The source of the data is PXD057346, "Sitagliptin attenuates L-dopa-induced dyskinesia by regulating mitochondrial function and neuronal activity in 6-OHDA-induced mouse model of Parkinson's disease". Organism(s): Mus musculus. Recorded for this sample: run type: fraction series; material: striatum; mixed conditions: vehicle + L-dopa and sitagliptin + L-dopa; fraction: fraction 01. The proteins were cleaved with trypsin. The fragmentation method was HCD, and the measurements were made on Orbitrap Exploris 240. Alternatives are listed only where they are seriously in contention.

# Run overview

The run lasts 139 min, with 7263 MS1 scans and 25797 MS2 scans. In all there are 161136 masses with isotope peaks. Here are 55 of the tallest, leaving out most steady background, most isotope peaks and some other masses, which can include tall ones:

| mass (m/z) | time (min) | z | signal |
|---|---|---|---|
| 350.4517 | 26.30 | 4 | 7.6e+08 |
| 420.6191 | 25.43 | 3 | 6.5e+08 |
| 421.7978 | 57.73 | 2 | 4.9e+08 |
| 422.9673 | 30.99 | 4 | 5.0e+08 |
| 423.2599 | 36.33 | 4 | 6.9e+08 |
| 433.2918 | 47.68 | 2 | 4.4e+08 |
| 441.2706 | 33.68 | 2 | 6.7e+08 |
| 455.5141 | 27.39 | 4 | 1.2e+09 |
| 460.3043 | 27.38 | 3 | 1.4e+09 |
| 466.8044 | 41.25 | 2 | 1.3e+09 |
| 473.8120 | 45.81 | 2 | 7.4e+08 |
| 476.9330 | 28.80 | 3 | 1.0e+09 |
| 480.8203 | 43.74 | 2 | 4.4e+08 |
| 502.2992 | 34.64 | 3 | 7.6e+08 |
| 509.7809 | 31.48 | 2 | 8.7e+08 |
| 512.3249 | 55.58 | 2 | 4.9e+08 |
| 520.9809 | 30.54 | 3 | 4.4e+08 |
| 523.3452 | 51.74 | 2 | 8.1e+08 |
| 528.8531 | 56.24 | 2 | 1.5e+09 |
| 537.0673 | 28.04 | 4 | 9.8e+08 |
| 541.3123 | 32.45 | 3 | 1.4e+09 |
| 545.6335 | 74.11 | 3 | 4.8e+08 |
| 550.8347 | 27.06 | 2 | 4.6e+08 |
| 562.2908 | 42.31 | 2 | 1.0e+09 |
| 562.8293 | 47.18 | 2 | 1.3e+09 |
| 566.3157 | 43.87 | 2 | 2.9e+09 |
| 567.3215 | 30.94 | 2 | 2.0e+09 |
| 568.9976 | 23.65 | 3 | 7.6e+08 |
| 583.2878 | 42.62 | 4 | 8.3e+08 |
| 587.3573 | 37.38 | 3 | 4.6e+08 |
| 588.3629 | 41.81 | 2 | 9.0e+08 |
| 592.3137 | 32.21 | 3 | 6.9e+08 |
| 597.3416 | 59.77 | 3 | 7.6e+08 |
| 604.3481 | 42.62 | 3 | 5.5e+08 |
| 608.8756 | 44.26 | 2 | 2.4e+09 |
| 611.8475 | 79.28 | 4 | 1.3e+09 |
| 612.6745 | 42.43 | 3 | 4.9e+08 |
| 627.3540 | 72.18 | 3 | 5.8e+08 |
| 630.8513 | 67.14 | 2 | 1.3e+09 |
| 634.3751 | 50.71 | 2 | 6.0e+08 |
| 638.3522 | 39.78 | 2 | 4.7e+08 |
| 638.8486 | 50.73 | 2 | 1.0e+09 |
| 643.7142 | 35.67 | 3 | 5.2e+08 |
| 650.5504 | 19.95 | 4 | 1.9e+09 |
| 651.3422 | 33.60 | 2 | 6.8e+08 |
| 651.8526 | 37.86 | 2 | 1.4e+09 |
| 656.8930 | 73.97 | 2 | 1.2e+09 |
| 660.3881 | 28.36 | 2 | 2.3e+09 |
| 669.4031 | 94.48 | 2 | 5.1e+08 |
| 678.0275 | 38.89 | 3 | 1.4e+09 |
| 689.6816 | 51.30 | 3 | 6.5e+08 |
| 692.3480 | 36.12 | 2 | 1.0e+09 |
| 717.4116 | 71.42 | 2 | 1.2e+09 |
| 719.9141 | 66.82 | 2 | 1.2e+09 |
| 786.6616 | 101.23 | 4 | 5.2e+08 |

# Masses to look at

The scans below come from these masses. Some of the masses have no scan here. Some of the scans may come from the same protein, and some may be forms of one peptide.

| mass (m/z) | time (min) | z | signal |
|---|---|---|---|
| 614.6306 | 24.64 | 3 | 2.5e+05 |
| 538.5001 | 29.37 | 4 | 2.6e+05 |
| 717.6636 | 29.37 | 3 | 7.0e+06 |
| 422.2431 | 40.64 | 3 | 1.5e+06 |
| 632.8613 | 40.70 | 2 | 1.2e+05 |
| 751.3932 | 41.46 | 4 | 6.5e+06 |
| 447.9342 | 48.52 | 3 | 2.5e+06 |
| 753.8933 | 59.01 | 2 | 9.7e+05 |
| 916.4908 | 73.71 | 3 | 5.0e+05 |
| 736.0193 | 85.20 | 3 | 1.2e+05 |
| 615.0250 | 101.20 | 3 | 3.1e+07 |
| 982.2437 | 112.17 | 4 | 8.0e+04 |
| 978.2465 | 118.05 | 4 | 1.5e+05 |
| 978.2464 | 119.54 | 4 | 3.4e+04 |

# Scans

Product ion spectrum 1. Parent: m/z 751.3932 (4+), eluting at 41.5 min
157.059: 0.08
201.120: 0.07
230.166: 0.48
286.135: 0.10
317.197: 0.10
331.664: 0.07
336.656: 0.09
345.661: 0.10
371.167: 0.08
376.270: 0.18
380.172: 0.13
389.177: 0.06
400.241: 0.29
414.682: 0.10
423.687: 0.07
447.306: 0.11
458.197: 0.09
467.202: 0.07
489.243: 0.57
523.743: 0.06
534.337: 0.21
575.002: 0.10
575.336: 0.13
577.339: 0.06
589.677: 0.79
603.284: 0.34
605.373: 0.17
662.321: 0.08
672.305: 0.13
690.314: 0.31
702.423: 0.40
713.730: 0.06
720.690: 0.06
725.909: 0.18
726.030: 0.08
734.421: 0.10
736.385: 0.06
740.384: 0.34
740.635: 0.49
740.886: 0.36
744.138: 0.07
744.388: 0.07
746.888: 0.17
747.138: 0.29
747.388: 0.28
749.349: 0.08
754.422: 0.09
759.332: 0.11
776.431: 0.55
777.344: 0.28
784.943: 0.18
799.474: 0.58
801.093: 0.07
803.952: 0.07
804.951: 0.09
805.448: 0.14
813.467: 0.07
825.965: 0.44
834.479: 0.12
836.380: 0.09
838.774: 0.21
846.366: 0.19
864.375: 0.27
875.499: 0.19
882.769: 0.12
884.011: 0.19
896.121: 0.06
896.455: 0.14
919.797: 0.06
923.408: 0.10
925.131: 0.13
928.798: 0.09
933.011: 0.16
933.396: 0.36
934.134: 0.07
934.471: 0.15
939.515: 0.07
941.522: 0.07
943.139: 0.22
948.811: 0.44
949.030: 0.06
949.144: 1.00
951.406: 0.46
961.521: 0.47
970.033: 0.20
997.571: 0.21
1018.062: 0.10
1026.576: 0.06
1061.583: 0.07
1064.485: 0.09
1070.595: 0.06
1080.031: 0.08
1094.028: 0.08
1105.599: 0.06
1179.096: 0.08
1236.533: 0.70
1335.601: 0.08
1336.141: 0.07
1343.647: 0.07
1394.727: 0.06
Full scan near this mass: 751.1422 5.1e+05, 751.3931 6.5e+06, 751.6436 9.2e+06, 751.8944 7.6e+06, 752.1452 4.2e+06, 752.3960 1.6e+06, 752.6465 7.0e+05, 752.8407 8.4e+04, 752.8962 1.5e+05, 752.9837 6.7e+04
Rank 1: [TMT6plex]-SGDNSSSSLGDVVTGTRRPTPPASAK[TMT6plex]
Match confidence: 99%
Also possible: nothing close
Source protein: Voltage-dependent L-type calcium channel subunit beta-1 (Cacnb1, Q8R3Z5)
Peak assignments: 201.120 (int(SL)), 230.166 (tag ion), 286.135 (int(LGD)), 317.197 (b1), 376.270 (y1), 400.241 (y6^2+), 447.306 (y2), 489.243 (b3), 534.337 (y3), 577.339 (y9^2+), 589.677 (y15^3+), 603.284 (b4), 605.373 (y4), 662.321 (a5), 672.305 (b5-H2O), 690.314 (b5), 702.423 (y5), 713.730 (y19^3+), 725.909 (y12-NH3^2+), 734.421 (y12^2+), 746.888 (p-H2O^4+), 747.138 (p-NH3^4+), 747.388 (p-NH3^4+ M+1), 749.349 (a6), 759.332 (b6-H2O), 776.431 (y13-NH3^2+), 777.344 (b6), 784.943 (y13^2+), 799.474 (y6), 825.965 (y14-NH3^2+), 834.479 (y14^2+), 836.380 (a7), 838.774 (y23^3+), 846.366 (b7-H2O), 864.375 (b7), 875.499 (y15-NH3^2+), 884.011 (y15^2+), 896.121 (y25^3+), 896.455 (y25^3+ M+1), 923.408 (a8), 933.011 (y16-NH3^2+), 933.396 (b8-H2O), 941.522 (y16^2+), 951.406 (b8), 961.521 (y17-NH3^2+), 970.033 (y17^2+), 997.571 (y8), 1018.062 (y18-NH3^2+), 1026.576 (y18^2+), 1061.583 (y19-NH3^2+), 1064.485 (b9), 1094.028 (b20-NH3^2+), 1236.533 (b11), 1335.601 (b12)

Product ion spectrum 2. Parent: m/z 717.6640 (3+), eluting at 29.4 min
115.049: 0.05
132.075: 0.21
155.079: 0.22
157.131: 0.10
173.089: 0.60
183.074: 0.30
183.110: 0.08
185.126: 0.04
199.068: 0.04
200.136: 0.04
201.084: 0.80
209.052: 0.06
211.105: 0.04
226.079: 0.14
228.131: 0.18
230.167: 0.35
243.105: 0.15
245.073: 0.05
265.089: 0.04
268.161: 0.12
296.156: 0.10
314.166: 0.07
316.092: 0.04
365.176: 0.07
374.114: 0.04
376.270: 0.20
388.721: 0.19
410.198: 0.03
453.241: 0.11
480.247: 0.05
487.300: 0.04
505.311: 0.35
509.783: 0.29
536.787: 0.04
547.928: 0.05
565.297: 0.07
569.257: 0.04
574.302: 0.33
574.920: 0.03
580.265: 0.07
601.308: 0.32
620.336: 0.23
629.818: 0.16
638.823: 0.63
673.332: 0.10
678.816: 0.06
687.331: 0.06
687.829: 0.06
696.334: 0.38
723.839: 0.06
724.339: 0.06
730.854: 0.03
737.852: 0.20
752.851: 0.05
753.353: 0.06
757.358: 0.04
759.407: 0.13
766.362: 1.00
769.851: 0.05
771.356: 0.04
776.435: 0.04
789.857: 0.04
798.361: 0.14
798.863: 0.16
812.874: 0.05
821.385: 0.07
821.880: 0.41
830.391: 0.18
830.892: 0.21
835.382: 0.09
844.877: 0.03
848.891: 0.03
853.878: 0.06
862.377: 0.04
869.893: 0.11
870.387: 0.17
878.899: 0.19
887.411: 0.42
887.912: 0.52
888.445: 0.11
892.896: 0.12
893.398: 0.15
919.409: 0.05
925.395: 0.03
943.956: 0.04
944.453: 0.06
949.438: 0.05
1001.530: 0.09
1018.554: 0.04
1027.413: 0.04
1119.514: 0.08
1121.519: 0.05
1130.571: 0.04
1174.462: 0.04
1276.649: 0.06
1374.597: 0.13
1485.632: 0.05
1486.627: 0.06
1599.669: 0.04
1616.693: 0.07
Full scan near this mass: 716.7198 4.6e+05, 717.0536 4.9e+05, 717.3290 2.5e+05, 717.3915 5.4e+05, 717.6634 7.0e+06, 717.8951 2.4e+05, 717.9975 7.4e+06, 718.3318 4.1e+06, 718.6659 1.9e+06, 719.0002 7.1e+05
Rank 1: EAINQGM[Oxidation]DEELERDEK[TMT6plex]
Match confidence: 99%
Also possible: nothing close
Source protein: Pyruvate dehydrogenase E1 component subunit beta, mitochondrial (Pdhb, Q9D051)
Peak assignments: 157.131 (int(AI-CO)), 173.089 (a2), 183.074 (b2-H2O), 185.126 (int(AI)), 200.136 (int(IN-CO)), 201.084 (b2), 228.131 (int(IN)), 230.167 (tag ion), 243.105 (int(NQ)), 245.073 (int(DE)), 296.156 (b3-H2O), 314.166 (b3), 374.114 (int(DEE)), 376.270 (y1), 388.721 (y4^2+), 410.198 (b4-H2O), 453.241 (y5^2+), 487.300 (y2-H2O), 505.311 (y2), 509.783 (y6^2+), 565.297 (y7-H2O^2+), 574.302 (y7^2+), 620.336 (y3), 629.818 (y8-H2O^2+), 638.823 (y8^2+), 687.331 (y9-H2O^2+), 687.829 (y9-NH3^2+), 696.334 (y9^2+), 737.852 (y10-CH4SO^2+), 759.407 (y4-NH3), 766.362 (y11-CH4SO^2+), 769.851 (y10^2+), 776.435 (y4), 798.361 (y11^2+), 798.863 (y11^2+ M+1), 853.878 (y12-NH3^2+), 887.411 (y13-CH4SO^2+), 887.912 (y13-CH4SO^2+ M+1), 888.445 (y5-NH3), 919.409 (y13^2+), 1001.530 (y6-NH3), 1018.554 (y6), 1130.571 (y7-NH3), 1276.649 (y8)

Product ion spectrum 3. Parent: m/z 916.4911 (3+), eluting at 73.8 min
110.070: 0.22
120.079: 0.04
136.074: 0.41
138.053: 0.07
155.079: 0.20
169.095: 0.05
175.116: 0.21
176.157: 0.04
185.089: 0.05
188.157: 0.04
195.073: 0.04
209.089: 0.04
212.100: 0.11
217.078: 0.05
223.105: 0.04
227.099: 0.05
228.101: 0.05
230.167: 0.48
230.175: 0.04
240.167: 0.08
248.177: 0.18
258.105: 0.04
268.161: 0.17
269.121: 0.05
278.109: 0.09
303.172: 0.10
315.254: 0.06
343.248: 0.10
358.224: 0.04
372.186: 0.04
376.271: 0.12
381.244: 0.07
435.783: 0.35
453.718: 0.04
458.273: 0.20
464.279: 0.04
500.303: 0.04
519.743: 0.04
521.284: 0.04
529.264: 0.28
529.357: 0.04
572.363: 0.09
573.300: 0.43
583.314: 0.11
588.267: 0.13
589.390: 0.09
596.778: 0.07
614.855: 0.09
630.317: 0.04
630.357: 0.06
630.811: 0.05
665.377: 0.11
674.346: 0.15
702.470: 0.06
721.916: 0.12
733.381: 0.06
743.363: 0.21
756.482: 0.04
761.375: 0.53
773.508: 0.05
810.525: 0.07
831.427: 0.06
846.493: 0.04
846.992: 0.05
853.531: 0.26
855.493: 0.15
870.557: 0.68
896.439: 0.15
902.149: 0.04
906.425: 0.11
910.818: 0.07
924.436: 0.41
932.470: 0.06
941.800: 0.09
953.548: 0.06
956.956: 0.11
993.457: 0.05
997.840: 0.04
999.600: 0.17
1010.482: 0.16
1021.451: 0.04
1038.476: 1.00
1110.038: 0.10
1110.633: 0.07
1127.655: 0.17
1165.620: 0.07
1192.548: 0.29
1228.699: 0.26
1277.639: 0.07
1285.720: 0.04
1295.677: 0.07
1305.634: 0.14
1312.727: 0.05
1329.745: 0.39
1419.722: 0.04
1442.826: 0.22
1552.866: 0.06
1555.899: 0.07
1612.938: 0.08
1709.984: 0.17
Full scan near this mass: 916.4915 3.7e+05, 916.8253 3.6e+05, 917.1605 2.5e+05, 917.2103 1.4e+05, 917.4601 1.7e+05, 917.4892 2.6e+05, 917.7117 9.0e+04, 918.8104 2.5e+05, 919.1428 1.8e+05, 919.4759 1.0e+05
Rank 1: [TMT6plex]-LDDTSYNPGLLTTQEPAIGK[TMT6plex]R
Match confidence: 99%
Also possible: nothing close
Source protein: Junctional cadherin 5-associated protein (Jcad, Q5DTX6)
Peak assignments: 136.074 (immonium Y), 155.079 (int(PG)), 169.095 (int(PA)), 175.116 (y1), 209.089 (int(EP-H2O)), 212.100 (int(NP)), 217.078 (int(DT)), 227.099 (int(EP)), 230.167 (tag ion), 258.105 (int(QE)), 268.161 (int(PGL)), 269.121 (int(NPG)), 278.109 (int(YN)), 315.254 (a1), 343.248 (b1), 381.244 (int(PGLL)), 435.783 (y6^2+), 458.273 (b2), 500.303 (y7^2+), 572.363 (y3-NH3), 573.300 (b3), 589.390 (y3), 614.855 (y9^2+), 665.377 (y10^2+), 674.346 (b4), 702.470 (y4), 721.916 (y11^2+), 733.381 (a5), 743.363 (b5-H2O), 756.482 (y5-NH3), 761.375 (b5), 773.508 (y5), 846.493 (y14-H2O^2+), 846.992 (y14-H2O^2+ M+1), 853.531 (y6-NH3), 855.493 (y14^2+), 870.557 (y6), 896.439 (a6), 906.425 (b6-H2O), 910.818 (p-NH3^3+), 924.436 (b6), 999.600 (y7), 1010.482 (a7), 1021.451 (b7-NH3), 1038.476 (b7), 1110.633 (y8-NH3), 1127.655 (y8), 1192.548 (b9), 1228.699 (y9), 1277.639 (a10), 1305.634 (b10), 1312.727 (y10-NH3), 1329.745 (y10), 1442.826 (y11), 1555.899 (y12), 1612.938 (y13), 1709.984 (y14)

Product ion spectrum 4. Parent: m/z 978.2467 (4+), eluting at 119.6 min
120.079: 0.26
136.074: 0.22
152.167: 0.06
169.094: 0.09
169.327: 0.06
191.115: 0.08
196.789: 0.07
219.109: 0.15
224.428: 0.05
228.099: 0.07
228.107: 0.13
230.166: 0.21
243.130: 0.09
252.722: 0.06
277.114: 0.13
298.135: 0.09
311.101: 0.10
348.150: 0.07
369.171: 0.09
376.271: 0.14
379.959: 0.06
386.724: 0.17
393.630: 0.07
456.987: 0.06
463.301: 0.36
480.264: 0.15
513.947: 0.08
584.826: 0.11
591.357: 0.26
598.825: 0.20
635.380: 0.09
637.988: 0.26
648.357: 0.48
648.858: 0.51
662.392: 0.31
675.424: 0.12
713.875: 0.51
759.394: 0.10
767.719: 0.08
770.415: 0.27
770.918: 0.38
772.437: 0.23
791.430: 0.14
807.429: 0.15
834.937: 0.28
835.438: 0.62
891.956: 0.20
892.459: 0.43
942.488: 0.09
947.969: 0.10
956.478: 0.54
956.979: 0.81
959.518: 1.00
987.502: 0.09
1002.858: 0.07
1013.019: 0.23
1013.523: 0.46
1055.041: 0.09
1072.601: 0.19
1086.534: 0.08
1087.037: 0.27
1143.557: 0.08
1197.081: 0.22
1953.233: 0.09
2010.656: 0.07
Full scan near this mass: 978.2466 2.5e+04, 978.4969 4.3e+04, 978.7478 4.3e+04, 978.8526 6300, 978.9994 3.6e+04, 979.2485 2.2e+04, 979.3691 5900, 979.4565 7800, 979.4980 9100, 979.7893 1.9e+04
Rank 1: [TMT6plex]-SAIRDNNPVVMLENELM[Oxidation]YGVAFELPAEAQSK[TMT6plex]
Match confidence: 99%
Also possible: nothing close
Source protein: Pyruvate dehydrogenase E1 component subunit beta, mitochondrial (Pdhb, Q9D051)
Peak assignments: 120.079 (immonium F), 136.074 (immonium Y), 169.094 (int(PA)), 191.115 (int(AF-CO)), 219.109 (int(AF)), 230.166 (tag ion), 243.130 (int(LE)), 277.114 (int(FE)), 298.135 (int(PAE)), 311.101 (int(M[Oxidation]Y)), 348.150 (int(AFE)), 369.171 (int(PAEA)), 376.271 (y1), 386.724 (b5^2+), 463.301 (y2), 480.264 (y7^2+), 591.357 (y3), 598.825 (b9^2+), 648.357 (b10^2+), 648.858 (b10^2+ M+1), 662.392 (y4), 713.875 (b11^2+), 770.415 (b12^2+), 770.918 (b12^2+ M+1), 772.437 (b5), 791.430 (y5), 834.937 (b13^2+), 891.956 (b14^2+), 892.459 (b14^2+ M+1), 942.488 (y7-NH3), 947.969 (b15-NH3^2+), 956.478 (b15^2+), 956.979 (b15^2+ M+1), 959.518 (y7), 1013.019 (b16^2+), 1013.523 (b16^2+ M+1), 1072.601 (y8), 1086.534 (b17^2+)

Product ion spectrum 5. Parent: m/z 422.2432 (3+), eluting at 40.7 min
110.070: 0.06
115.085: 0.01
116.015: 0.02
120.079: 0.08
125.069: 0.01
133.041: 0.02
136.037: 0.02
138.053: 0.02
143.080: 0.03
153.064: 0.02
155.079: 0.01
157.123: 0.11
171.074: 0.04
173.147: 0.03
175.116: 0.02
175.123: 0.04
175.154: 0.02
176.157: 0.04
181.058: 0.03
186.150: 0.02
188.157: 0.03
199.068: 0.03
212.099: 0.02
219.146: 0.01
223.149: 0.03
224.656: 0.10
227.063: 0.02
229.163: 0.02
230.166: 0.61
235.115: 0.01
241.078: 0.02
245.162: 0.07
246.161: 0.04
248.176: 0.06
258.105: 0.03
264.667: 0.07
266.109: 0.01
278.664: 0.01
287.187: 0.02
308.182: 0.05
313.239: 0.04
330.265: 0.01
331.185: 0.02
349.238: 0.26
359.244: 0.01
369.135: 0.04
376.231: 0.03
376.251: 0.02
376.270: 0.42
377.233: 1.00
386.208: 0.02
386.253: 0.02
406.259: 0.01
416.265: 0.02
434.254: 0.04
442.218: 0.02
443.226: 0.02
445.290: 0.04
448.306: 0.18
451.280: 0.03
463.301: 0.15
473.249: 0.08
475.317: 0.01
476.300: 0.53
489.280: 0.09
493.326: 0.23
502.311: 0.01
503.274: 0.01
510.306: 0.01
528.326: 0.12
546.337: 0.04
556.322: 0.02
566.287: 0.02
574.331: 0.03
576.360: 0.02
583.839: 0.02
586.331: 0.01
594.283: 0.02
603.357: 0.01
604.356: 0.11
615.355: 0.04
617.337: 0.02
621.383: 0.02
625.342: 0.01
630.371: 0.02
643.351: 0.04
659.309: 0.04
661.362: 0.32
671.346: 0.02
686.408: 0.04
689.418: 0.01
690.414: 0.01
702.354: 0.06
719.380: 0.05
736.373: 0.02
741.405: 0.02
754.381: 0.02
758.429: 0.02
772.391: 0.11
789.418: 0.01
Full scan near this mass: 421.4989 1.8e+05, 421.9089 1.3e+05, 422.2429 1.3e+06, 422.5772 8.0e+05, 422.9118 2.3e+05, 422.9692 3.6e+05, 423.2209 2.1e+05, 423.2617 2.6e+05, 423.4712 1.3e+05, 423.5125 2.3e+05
Rank 1: [TMT6plex]-FVQDT[Dehydrated]SK[TMT6plex]
Match confidence: 85%
Also possible: [TMT6plex]-FVQDTS[Dehydrated]K[TMT6plex] (confidence 5%)
Localization is not certain.
Source protein: Tensin-1 (Tns1, E9Q0S6) (or a close relative)
Peak assignments for the leading candidate: 120.079 (immonium F), 143.080 (int(T[Dehydrated]S-CO)), 153.064 (int(T[Dehydrated]S-H2O)), 171.074 (int(T[Dehydrated]S)), 181.058 (int(DT[Dehydrated]-H2O)), 199.068 (int(DT[Dehydrated])), 223.149 (y2-H2O^2+), 230.166 (tag ion), 264.667 (y3-H2O^2+), 331.185 (y4^2+), 349.238 (a1), 359.244 (y1-NH3), 376.270 (y1), 377.233 (b1), 386.208 (y5-H2O^2+), 445.290 (y2-H2O), 448.306 (a2), 463.301 (y2), 476.300 (b2), 528.326 (y3-H2O), 546.337 (y3), 576.360 (a3), 604.356 (b3), 643.351 (y4-H2O), 661.362 (y4), 702.354 (b4-NH3), 719.380 (b4), 772.391 (y5-NH3), 789.418 (y5)

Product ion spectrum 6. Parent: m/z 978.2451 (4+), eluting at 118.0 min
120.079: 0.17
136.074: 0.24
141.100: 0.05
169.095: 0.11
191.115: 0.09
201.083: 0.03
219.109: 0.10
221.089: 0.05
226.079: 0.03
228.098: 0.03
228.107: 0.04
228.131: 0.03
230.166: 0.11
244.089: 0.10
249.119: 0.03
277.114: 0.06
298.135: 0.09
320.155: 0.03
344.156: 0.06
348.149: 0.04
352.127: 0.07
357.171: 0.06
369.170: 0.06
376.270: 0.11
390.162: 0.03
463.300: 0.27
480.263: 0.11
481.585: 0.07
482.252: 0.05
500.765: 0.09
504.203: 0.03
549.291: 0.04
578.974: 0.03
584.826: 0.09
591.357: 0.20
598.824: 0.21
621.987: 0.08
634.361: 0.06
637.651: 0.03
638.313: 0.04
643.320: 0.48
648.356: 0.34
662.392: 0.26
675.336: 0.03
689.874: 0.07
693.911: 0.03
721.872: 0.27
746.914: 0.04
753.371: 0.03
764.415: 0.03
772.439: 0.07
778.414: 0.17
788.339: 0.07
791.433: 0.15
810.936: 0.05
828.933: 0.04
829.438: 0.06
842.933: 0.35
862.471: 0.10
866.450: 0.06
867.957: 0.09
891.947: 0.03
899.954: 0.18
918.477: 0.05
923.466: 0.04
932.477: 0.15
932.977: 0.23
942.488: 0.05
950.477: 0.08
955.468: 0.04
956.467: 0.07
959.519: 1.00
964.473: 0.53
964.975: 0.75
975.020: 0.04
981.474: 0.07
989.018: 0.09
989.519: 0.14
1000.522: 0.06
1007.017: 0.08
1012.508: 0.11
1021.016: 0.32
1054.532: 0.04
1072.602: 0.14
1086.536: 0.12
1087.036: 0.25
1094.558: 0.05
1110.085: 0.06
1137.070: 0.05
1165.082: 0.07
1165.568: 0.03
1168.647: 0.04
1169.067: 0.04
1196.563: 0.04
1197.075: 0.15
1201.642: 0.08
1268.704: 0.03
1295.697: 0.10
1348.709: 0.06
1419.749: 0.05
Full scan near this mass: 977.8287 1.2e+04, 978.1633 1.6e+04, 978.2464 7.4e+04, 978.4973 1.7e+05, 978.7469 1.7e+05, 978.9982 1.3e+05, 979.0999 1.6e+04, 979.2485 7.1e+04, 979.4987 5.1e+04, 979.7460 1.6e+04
Same precursor as scan 4, but 2 min earlier. A modification may sit on another residue here, which would move the fragments between the two sites. Recurring here: scan 4's y1, y2, y3, y4, y5, y7, y7^2+ and y8.
Rank 1: [TMT6plex]-SAIRDNNPVVM[Oxidation]LENELMYGVAFELPAEAQSK[TMT6plex]
Match confidence: 99%
Also possible: nothing close
Source protein: Pyruvate dehydrogenase E1 component subunit beta, mitochondrial (Pdhb, Q9D051)
Peak assignments: 120.079 (immonium F), 136.074 (immonium Y), 141.100 (int(PA-CO)), 169.095 (int(PA)), 191.115 (int(AF-CO)), 201.083 (int(AE)), 219.109 (int(AF)), 221.089 (int(YG)), 226.079 (int(EN-H2O)), 228.131 (int(GVA)), 230.166 (tag ion), 244.089 (int(EN)), 249.119 (int(FE-CO)), 277.114 (int(FE)), 298.135 (int(PAE)), 320.155 (int(YGV)), 348.149 (int(AFE)), 352.127 (int(MYG)), 357.171 (int(LEN)), 369.170 (int(PAEA)), 376.270 (y1), 390.162 (int(M[Oxidation]LE)), 463.300 (y2), 480.263 (y7^2+), 500.765 (b7^2+), 504.203 (int(M[Oxidation]LEN)), 549.291 (b8^2+), 591.357 (y3), 598.824 (b9^2+), 648.356 (b10^2+), 662.392 (y4), 721.872 (b11^2+), 772.439 (b5), 778.414 (b12^2+), 791.433 (y5), 842.933 (b13^2+), 862.471 (y6), 899.954 (b14^2+), 942.488 (y7-NH3), 955.468 (b15-H2O^2+), 959.519 (y7), 964.473 (b15^2+), 964.975 (b15^2+ M+1), 1000.522 (b7), 1012.508 (b16-NH3^2+), 1021.016 (b16^2+), 1072.602 (y8), 1086.536 (b17^2+), 1087.036 (b17^2+ M+1), 1169.067 (y19-H2O^2+), 1201.642 (y9), 1295.697 (b10), 1348.709 (y10), 1419.749 (y11)
Further peaks fit a co-eluting peptide: [TMT6plex]-MFTSGIDLMDM[Oxidation]ASELMQPSGDDAAR [z=3] - 753.371 (b5), 788.339 (y8), 866.450 (b6), 981.474 (b7), 1094.558 (b8)

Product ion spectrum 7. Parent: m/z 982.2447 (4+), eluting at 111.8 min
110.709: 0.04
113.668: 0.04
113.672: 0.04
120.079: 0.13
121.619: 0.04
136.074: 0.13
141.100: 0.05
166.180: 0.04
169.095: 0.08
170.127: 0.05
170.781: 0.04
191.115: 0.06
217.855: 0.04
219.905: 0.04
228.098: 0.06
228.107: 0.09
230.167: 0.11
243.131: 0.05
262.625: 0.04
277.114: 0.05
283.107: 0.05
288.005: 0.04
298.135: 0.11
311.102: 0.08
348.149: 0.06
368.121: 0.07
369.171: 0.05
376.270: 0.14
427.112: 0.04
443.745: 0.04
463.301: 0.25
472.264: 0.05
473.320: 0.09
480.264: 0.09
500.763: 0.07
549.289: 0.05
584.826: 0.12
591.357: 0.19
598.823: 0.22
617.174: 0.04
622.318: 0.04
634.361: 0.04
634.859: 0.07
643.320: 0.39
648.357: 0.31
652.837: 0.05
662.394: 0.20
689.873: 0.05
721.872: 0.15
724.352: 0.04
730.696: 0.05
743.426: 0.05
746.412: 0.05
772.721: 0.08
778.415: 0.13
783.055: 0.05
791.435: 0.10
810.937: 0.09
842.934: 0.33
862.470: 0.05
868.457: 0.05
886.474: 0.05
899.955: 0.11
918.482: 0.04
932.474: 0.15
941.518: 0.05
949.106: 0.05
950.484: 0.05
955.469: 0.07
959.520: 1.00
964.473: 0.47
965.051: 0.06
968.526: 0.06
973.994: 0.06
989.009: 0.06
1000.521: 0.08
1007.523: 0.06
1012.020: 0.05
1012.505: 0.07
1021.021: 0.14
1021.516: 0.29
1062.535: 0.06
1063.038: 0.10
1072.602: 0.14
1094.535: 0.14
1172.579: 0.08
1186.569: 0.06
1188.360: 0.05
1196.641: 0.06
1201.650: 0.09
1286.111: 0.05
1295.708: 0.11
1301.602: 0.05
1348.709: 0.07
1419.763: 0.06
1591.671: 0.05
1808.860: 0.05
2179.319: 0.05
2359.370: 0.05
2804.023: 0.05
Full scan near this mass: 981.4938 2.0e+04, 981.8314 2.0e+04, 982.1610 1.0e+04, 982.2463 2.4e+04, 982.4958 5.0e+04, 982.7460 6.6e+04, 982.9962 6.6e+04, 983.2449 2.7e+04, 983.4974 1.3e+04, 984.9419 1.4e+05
Relative to scan 4, the neutral mass is about 15.99 Da heavier. Recurring here: scan 4's y1, y2, y3, y4, y5, y7, y7^2+ and y8. Shifted by that mass, divided by the ion's charge: that scan's b11^2+ to 721.872, b12^2+ to 778.415, b13^2+ to 842.934, b14^2+ to 899.955, b15^2+ to 964.473.
Rank 1: [TMT6plex]-SAIRDNNPVVM[Oxidation]LENELM[Oxidation]YGVAFELPAEAQSK[TMT6plex]
Match confidence: 99%
Also possible: nothing close
Source protein: Pyruvate dehydrogenase E1 component subunit beta, mitochondrial (Pdhb, Q9D051)
Peak assignments: 120.079 (immonium F), 136.074 (immonium Y), 141.100 (int(PA-CO)), 169.095 (int(PA)), 230.167 (tag ion), 243.131 (int(LE)), 277.114 (int(FE)), 283.107 (int(M[Oxidation]Y-CO)), 298.135 (int(PAE)), 311.102 (int(M[Oxidation]Y)), 348.149 (int(AFE)), 368.121 (int(M[Oxidation]YG)), 369.171 (int(PAEA)), 376.270 (y1), 443.745 (b6^2+), 463.301 (y2), 473.320 (a3), 480.264 (y7^2+), 500.763 (b7^2+), 549.289 (b8^2+), 591.357 (y3), 598.823 (b9^2+), 648.357 (b10^2+), 662.394 (y4), 721.872 (b11^2+), 778.415 (b12^2+), 791.435 (y5), 842.934 (b13^2+), 862.470 (y6), 886.474 (b6), 899.955 (b14^2+), 941.518 (y7-H2O), 955.469 (b15-H2O^2+), 959.520 (y7), 964.473 (b15^2+), 1000.521 (b7), 1012.020 (b16-H2O^2+), 1012.505 (b16-NH3^2+), 1021.021 (b16^2+), 1021.516 (b16^2+ M+1), 1072.602 (y8), 1094.535 (b17^2+), 1196.641 (b9), 1201.650 (y9), 1295.708 (b10), 1348.709 (y10)

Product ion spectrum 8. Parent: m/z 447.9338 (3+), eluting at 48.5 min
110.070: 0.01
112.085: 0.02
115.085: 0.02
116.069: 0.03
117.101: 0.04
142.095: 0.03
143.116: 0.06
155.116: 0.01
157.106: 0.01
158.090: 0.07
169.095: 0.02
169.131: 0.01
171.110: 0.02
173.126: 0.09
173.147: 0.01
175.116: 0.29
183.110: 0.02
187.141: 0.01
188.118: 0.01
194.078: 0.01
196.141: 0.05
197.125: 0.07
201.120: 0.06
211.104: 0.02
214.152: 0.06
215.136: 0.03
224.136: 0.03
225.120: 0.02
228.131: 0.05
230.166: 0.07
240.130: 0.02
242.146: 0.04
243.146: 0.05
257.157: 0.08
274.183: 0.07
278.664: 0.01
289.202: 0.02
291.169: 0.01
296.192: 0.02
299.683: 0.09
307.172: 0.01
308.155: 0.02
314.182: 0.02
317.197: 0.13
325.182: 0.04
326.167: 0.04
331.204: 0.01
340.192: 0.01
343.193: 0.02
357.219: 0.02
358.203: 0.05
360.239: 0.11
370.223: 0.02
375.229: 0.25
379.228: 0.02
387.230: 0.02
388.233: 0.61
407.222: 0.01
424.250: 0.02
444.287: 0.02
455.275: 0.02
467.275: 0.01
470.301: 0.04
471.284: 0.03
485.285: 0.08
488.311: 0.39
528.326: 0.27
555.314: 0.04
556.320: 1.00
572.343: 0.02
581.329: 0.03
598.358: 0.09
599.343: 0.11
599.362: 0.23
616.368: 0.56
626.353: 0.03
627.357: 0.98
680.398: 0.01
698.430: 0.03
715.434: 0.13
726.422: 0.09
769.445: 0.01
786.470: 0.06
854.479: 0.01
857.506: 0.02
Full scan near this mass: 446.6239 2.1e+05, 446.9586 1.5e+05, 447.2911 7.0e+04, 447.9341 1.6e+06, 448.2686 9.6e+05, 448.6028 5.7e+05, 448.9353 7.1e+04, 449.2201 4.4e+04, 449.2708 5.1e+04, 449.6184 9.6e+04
Rank 1: [TMT6plex]-SAPAAVQLTVR
Match confidence: 99%
Also possible: nothing close
Source protein: Pyruvate dehydrogenase E1 component subunit beta, mitochondrial (Pdhb, Q9D051)
Peak assignments: 112.085 (immonium R-NH3), 143.116 (int(AV-CO)), 157.106 (y1-H2O), 158.090 (y1-NH3), 169.095 (int(AP)), 171.110 (int(AV)), 173.126 (int(TV-CO)), 175.116 (y1), 183.110 (int(TV-H2O)), 187.141 (int(LT-CO)), 188.118 (y3^2+), 197.125 (int(LT-H2O)), 201.120 (int(TV)), 214.152 (int(QL-CO)), 215.136 (int(LT)), 228.131 (int(VQ)), 230.166 (tag ion), 240.130 (int(APA)), 242.146 (int(QL)), 257.157 (y2-NH3), 274.183 (y2), 289.202 (a1), 299.683 (y5-H2O^2+), 317.197 (b1), 325.182 (int(QLT-H2O)), 343.193 (int(QLT)), 357.219 (y3-H2O), 358.203 (y3-NH3), 360.239 (a2), 370.223 (b2-H2O), 375.229 (y3), 388.233 (b2), 467.275 (b3-H2O), 470.301 (y4-H2O), 471.284 (y4-NH3), 485.285 (b3), 488.311 (y4), 528.326 (a4), 556.320 (b4), 598.358 (y5-H2O), 599.343 (y5-NH3), 599.362 (a5), 616.368 (y5), 627.357 (b5), 698.430 (a6), 715.434 (y6), 726.422 (b6), 769.445 (y7-NH3), 786.470 (y7), 854.479 (b7), 857.506 (y8)

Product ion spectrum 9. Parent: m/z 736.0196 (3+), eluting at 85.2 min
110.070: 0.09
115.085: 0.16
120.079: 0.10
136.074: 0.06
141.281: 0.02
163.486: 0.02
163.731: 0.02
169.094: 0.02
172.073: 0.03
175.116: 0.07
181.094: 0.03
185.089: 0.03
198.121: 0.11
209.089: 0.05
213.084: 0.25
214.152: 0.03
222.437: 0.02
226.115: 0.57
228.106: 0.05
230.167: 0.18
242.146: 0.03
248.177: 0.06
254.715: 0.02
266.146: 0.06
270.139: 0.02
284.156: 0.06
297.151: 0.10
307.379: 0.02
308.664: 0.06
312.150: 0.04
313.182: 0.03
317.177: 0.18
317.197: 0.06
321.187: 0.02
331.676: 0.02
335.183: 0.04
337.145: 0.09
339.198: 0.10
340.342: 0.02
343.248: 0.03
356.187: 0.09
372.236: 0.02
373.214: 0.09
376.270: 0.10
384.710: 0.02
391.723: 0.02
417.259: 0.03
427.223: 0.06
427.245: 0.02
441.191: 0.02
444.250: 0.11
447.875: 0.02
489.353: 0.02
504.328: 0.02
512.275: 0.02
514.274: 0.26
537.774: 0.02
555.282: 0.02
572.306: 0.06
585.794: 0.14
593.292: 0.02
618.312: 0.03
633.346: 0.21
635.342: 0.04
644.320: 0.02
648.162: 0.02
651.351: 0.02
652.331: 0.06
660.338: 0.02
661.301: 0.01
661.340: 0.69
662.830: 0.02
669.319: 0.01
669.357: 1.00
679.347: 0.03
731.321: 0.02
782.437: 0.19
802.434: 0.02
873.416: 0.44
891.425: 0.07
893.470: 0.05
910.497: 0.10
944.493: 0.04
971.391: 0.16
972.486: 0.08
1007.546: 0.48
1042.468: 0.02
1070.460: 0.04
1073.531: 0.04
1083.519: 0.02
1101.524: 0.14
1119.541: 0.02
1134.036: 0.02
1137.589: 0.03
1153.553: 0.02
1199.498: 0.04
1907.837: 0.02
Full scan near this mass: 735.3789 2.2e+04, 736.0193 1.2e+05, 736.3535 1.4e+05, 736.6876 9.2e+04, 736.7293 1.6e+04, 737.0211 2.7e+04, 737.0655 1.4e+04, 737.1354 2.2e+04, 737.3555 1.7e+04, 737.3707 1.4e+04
Rank 1: [TMT6plex]-SQS[Phospho]FPDVEPQLPQAPTR
Match confidence: 95%
Also possible: nothing close
Source protein: Tensin-1 (Tns1, E9Q0S6)
Peak assignments: 120.079 (immonium F), 169.094 (int(AP)), 175.116 (y1), 185.089 (int(PD-CO)), 198.121 (int(PQ-CO)), 213.084 (int(PD)), 214.152 (int(QL-CO)), 226.115 (int(PQ)), 230.167 (tag ion), 242.146 (int(QL)), 270.139 (int(APT)), 297.151 (int(PQA)), 312.150 (int(PDV)), 317.197 (b1), 335.183 (y6^2+), 339.198 (int(PQL)), 356.187 (y3-NH3), 373.214 (y3), 391.723 (y7^2+), 417.259 (a2), 427.223 (y4-NH3), 427.245 (b2-H2O), 441.191 (int(PDVE)), 444.250 (y4), 514.274 (b3-H3PO4), 555.282 (y5-NH3), 572.306 (y5), 635.342 (int(PQLPQA)), 651.351 (y6-H2O), 652.331 (y6-NH3), 661.340 (b4-H3PO4), 669.357 (y6), 782.437 (y7), 873.416 (b6-H3PO4), 893.470 (y8-NH3), 910.497 (y8), 971.391 (b6), 972.486 (b7-H3PO4), 1007.546 (y9), 1042.468 (a7), 1070.460 (b7), 1101.524 (b8-H3PO4), 1199.498 (b8)

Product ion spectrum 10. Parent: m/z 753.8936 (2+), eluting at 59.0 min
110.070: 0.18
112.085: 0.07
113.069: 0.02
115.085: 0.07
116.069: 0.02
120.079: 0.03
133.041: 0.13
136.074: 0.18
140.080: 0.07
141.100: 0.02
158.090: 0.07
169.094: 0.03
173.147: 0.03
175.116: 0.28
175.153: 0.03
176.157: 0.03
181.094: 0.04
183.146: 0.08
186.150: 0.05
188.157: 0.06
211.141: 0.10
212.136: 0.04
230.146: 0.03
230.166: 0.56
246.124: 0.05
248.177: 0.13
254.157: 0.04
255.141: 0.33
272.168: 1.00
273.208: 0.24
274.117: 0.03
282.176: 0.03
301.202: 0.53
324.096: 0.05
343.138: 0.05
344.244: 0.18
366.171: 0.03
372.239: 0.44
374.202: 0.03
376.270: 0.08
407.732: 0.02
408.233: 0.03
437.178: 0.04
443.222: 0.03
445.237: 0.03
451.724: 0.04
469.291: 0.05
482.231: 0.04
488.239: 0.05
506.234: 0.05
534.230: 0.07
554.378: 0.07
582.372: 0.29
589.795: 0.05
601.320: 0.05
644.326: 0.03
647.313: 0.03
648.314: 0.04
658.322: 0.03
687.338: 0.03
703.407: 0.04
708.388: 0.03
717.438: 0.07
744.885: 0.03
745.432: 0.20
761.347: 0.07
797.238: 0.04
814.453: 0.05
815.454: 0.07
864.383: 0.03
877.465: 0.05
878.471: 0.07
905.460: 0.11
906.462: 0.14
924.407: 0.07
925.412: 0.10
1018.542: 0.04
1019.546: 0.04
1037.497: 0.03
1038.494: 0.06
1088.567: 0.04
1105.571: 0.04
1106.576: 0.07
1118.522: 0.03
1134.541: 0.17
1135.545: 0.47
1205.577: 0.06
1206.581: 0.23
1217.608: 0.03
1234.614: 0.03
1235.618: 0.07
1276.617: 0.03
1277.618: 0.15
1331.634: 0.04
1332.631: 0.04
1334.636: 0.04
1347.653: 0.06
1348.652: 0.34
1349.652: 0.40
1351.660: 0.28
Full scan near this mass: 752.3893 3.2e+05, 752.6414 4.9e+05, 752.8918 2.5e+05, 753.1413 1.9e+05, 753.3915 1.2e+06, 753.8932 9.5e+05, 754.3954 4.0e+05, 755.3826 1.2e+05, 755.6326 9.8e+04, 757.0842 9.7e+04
Rank 1: [TMT6plex]-AAPLYC[Carbamidomethyl]LSEPR as its M+1 isotope
Match confidence: 99%
Also possible: nothing close
Source protein: Junctional cadherin 5-associated protein (Jcad, Q5DTX6)
Peak assignments: 112.085 (immonium R-NH3), 133.041 (immonium C(cam)), 136.074 (immonium Y), 141.100 (int(AP-CO)), 158.090 (y1-NH3), 169.094 (int(AP)), 175.116 (y1), 183.146 (int(PL-CO)), 211.141 (int(PL)), 230.166 (tag ion), 246.124 (int(C[Carbamidomethyl]L-CO)), 254.157 (y2-H2O), 255.141 (y2-NH3), 272.168 (y2), 273.208 (a1), 274.117 (int(C[Carbamidomethyl]L)), 282.176 (int(APL)), 301.202 (b1), 324.096 (int(YC[Carbamidomethyl])), 344.244 (a2), 372.239 (b2), 374.202 (int(PLY)), 437.178 (int(LYC[Carbamidomethyl])), 445.237 (int(APLY)), 469.291 (b3), 488.239 (y4), 534.230 (int(PLYC[Carbamidomethyl])), 554.378 (a4), 582.372 (b4), 601.320 (y5), 647.313 (int(PLYC[Carbamidomethyl]L)), 648.314 (int(PLYC[Carbamidomethyl]L) M+1), 717.438 (a5), 744.885 (p-NH3^2+), 745.432 (b5), 761.347 (y6), 877.465 (a6), 878.471 (a6 M+1), 905.460 (b6), 906.462 (b6 M+1), 924.407 (y7), 925.412 (y7 M+1), 1018.542 (b7), 1019.546 (b7 M+1), 1037.497 (y8), 1038.494 (y8 M+1), 1105.571 (b8), 1106.576 (b8 M+1), 1134.541 (y9), 1135.545 (y9 M+1), 1205.577 (y10), 1206.581 (y10 M+1), 1234.614 (b9), 1235.618 (b9 M+1)

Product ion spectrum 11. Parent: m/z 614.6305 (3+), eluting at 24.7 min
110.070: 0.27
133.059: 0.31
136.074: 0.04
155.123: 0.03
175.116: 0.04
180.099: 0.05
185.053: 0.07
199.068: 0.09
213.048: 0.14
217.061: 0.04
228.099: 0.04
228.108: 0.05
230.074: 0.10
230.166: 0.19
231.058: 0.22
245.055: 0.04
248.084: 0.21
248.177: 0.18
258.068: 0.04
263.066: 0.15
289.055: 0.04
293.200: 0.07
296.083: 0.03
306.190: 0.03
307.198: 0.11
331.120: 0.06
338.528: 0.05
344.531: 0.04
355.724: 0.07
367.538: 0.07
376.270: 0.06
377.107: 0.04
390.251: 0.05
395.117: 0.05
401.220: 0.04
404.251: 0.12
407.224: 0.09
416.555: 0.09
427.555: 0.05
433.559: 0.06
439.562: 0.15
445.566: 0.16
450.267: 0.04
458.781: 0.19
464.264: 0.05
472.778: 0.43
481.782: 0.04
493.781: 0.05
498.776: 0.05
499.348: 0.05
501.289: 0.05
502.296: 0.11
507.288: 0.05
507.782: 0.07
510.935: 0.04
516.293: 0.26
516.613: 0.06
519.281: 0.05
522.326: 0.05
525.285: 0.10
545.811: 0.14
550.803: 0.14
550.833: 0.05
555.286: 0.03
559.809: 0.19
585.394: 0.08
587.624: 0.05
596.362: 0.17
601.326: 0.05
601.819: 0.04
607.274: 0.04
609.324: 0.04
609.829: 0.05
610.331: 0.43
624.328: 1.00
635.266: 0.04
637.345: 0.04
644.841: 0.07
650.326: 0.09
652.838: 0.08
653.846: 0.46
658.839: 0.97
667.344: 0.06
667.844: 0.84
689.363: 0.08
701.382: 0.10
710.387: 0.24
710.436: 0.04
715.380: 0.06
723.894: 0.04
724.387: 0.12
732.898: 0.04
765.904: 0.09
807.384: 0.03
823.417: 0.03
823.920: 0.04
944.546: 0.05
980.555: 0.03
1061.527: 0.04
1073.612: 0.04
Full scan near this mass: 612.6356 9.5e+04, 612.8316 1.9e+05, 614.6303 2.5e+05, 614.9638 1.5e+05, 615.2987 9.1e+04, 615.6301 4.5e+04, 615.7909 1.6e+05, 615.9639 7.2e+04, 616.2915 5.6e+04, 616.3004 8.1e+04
Rank 1: [TMT6plex]-LRNPPHSSESLM[Oxidation]DN
Match confidence: 99%
Also possible: nothing close
Source protein: Snurportin-1 (Snupn, Q80W37)
Peak assignments: 110.070 (immonium H), 133.059 (y1), 230.074 (y2-H2O), 230.166 (tag ion), 231.058 (y2-NH3), 248.084 (y2), 263.066 (int(M[Oxidation]D)), 307.198 (b3^2+), 331.120 (y3-CH4SO), 355.724 (b4^2+), 377.107 (y3-H2O), 395.117 (y3), 404.251 (b5^2+), 464.264 (b6-NH3^2+), 472.778 (b6^2+), 499.348 (b2), 507.288 (b7-H2O^2+), 507.782 (b7-NH3^2+), 516.293 (b7^2+), 550.803 (b8-H2O^2+), 559.809 (b8^2+), 585.394 (a3), 596.362 (b3-NH3), 624.328 (b9^2+), 635.266 (int(PPHSSE)), 658.839 (b10-H2O^2+), 667.844 (b10^2+), 710.436 (b4), 715.380 (b11-H2O^2+), 724.387 (b11^2+), 944.546 (b6)

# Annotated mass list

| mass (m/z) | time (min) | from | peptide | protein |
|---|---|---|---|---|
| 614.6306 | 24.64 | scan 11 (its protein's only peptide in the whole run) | [TMT6plex]-LRNPPHSSESLM[Oxidation]DN | Snupn (rests on one peptide) |
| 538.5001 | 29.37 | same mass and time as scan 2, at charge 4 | EAINQGM[Oxidation]DEELERDEK[TMT6plex] | Pdhb |
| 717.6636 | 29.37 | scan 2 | EAINQGM[Oxidation]DEELERDEK[TMT6plex] | Pdhb |
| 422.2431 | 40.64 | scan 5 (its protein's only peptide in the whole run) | [TMT6plex]-FVQDT[Dehydrated]SK[TMT6plex] (site uncertain) | Tns1 (or a close relative) (rests on one peptide) |
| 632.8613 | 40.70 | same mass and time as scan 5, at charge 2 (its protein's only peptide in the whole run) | [TMT6plex]-FVQDT[Dehydrated]SK[TMT6plex] (site uncertain) | Tns1 (or a close relative) (rests on one peptide) |
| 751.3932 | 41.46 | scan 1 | [TMT6plex]-SGDNSSSSLGDVVTGTRRPTPPASAK[TMT6plex] | Cacnb1 |
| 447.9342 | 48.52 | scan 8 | [TMT6plex]-SAPAAVQLTVR | Pdhb |
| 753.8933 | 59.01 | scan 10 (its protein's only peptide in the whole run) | [TMT6plex]-AAPLYC[Carbamidomethyl]LSEPR as its M+1 isotope | Jcad (rests on one peptide) |
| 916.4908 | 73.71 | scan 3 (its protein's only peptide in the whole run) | [TMT6plex]-LDDTSYNPGLLTTQEPAIGK[TMT6plex]R | Jcad (rests on one peptide) |
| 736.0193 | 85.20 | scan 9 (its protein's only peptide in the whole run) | [TMT6plex]-SQS[Phospho]FPDVEPQLPQAPTR | Tns1 (rests on one peptide) |
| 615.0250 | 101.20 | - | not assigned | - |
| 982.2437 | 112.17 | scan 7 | [TMT6plex]-SAIRDNNPVVM[Oxidation]LENELM[Oxidation]YGVAFELPAEAQSK[TMT6plex] | Pdhb |
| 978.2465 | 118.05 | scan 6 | [TMT6plex]-SAIRDNNPVVM[Oxidation]LENELMYGVAFELPAEAQSK[TMT6plex] | Pdhb |
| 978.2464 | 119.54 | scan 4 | [TMT6plex]-SAIRDNNPVVMLENELM[Oxidation]YGVAFELPAEAQSK[TMT6plex] | Pdhb |

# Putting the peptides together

- Scans 2, 4, 6, 7 and 8: 3 peptides of Pyruvate dehydrogenase E1 component subunit beta, mitochondrial (Pdhb, Q9D051). These scans cover residues 26-52 and 189-219 of its 359 residues.
- Scans 3 and 10: 2 peptides of Junctional cadherin 5-associated protein (Jcad, Q5DTX6). These scans cover residues 451-471 and 968-978 of its 1320 residues.
- Scans 5 and 9: 2 peptides of Tensin-1 (Tns1, E9Q0S6). These scans cover residues 790-806 and 1608-1614 of its 1888 residues. 1 of the peptides could also come from a close relative.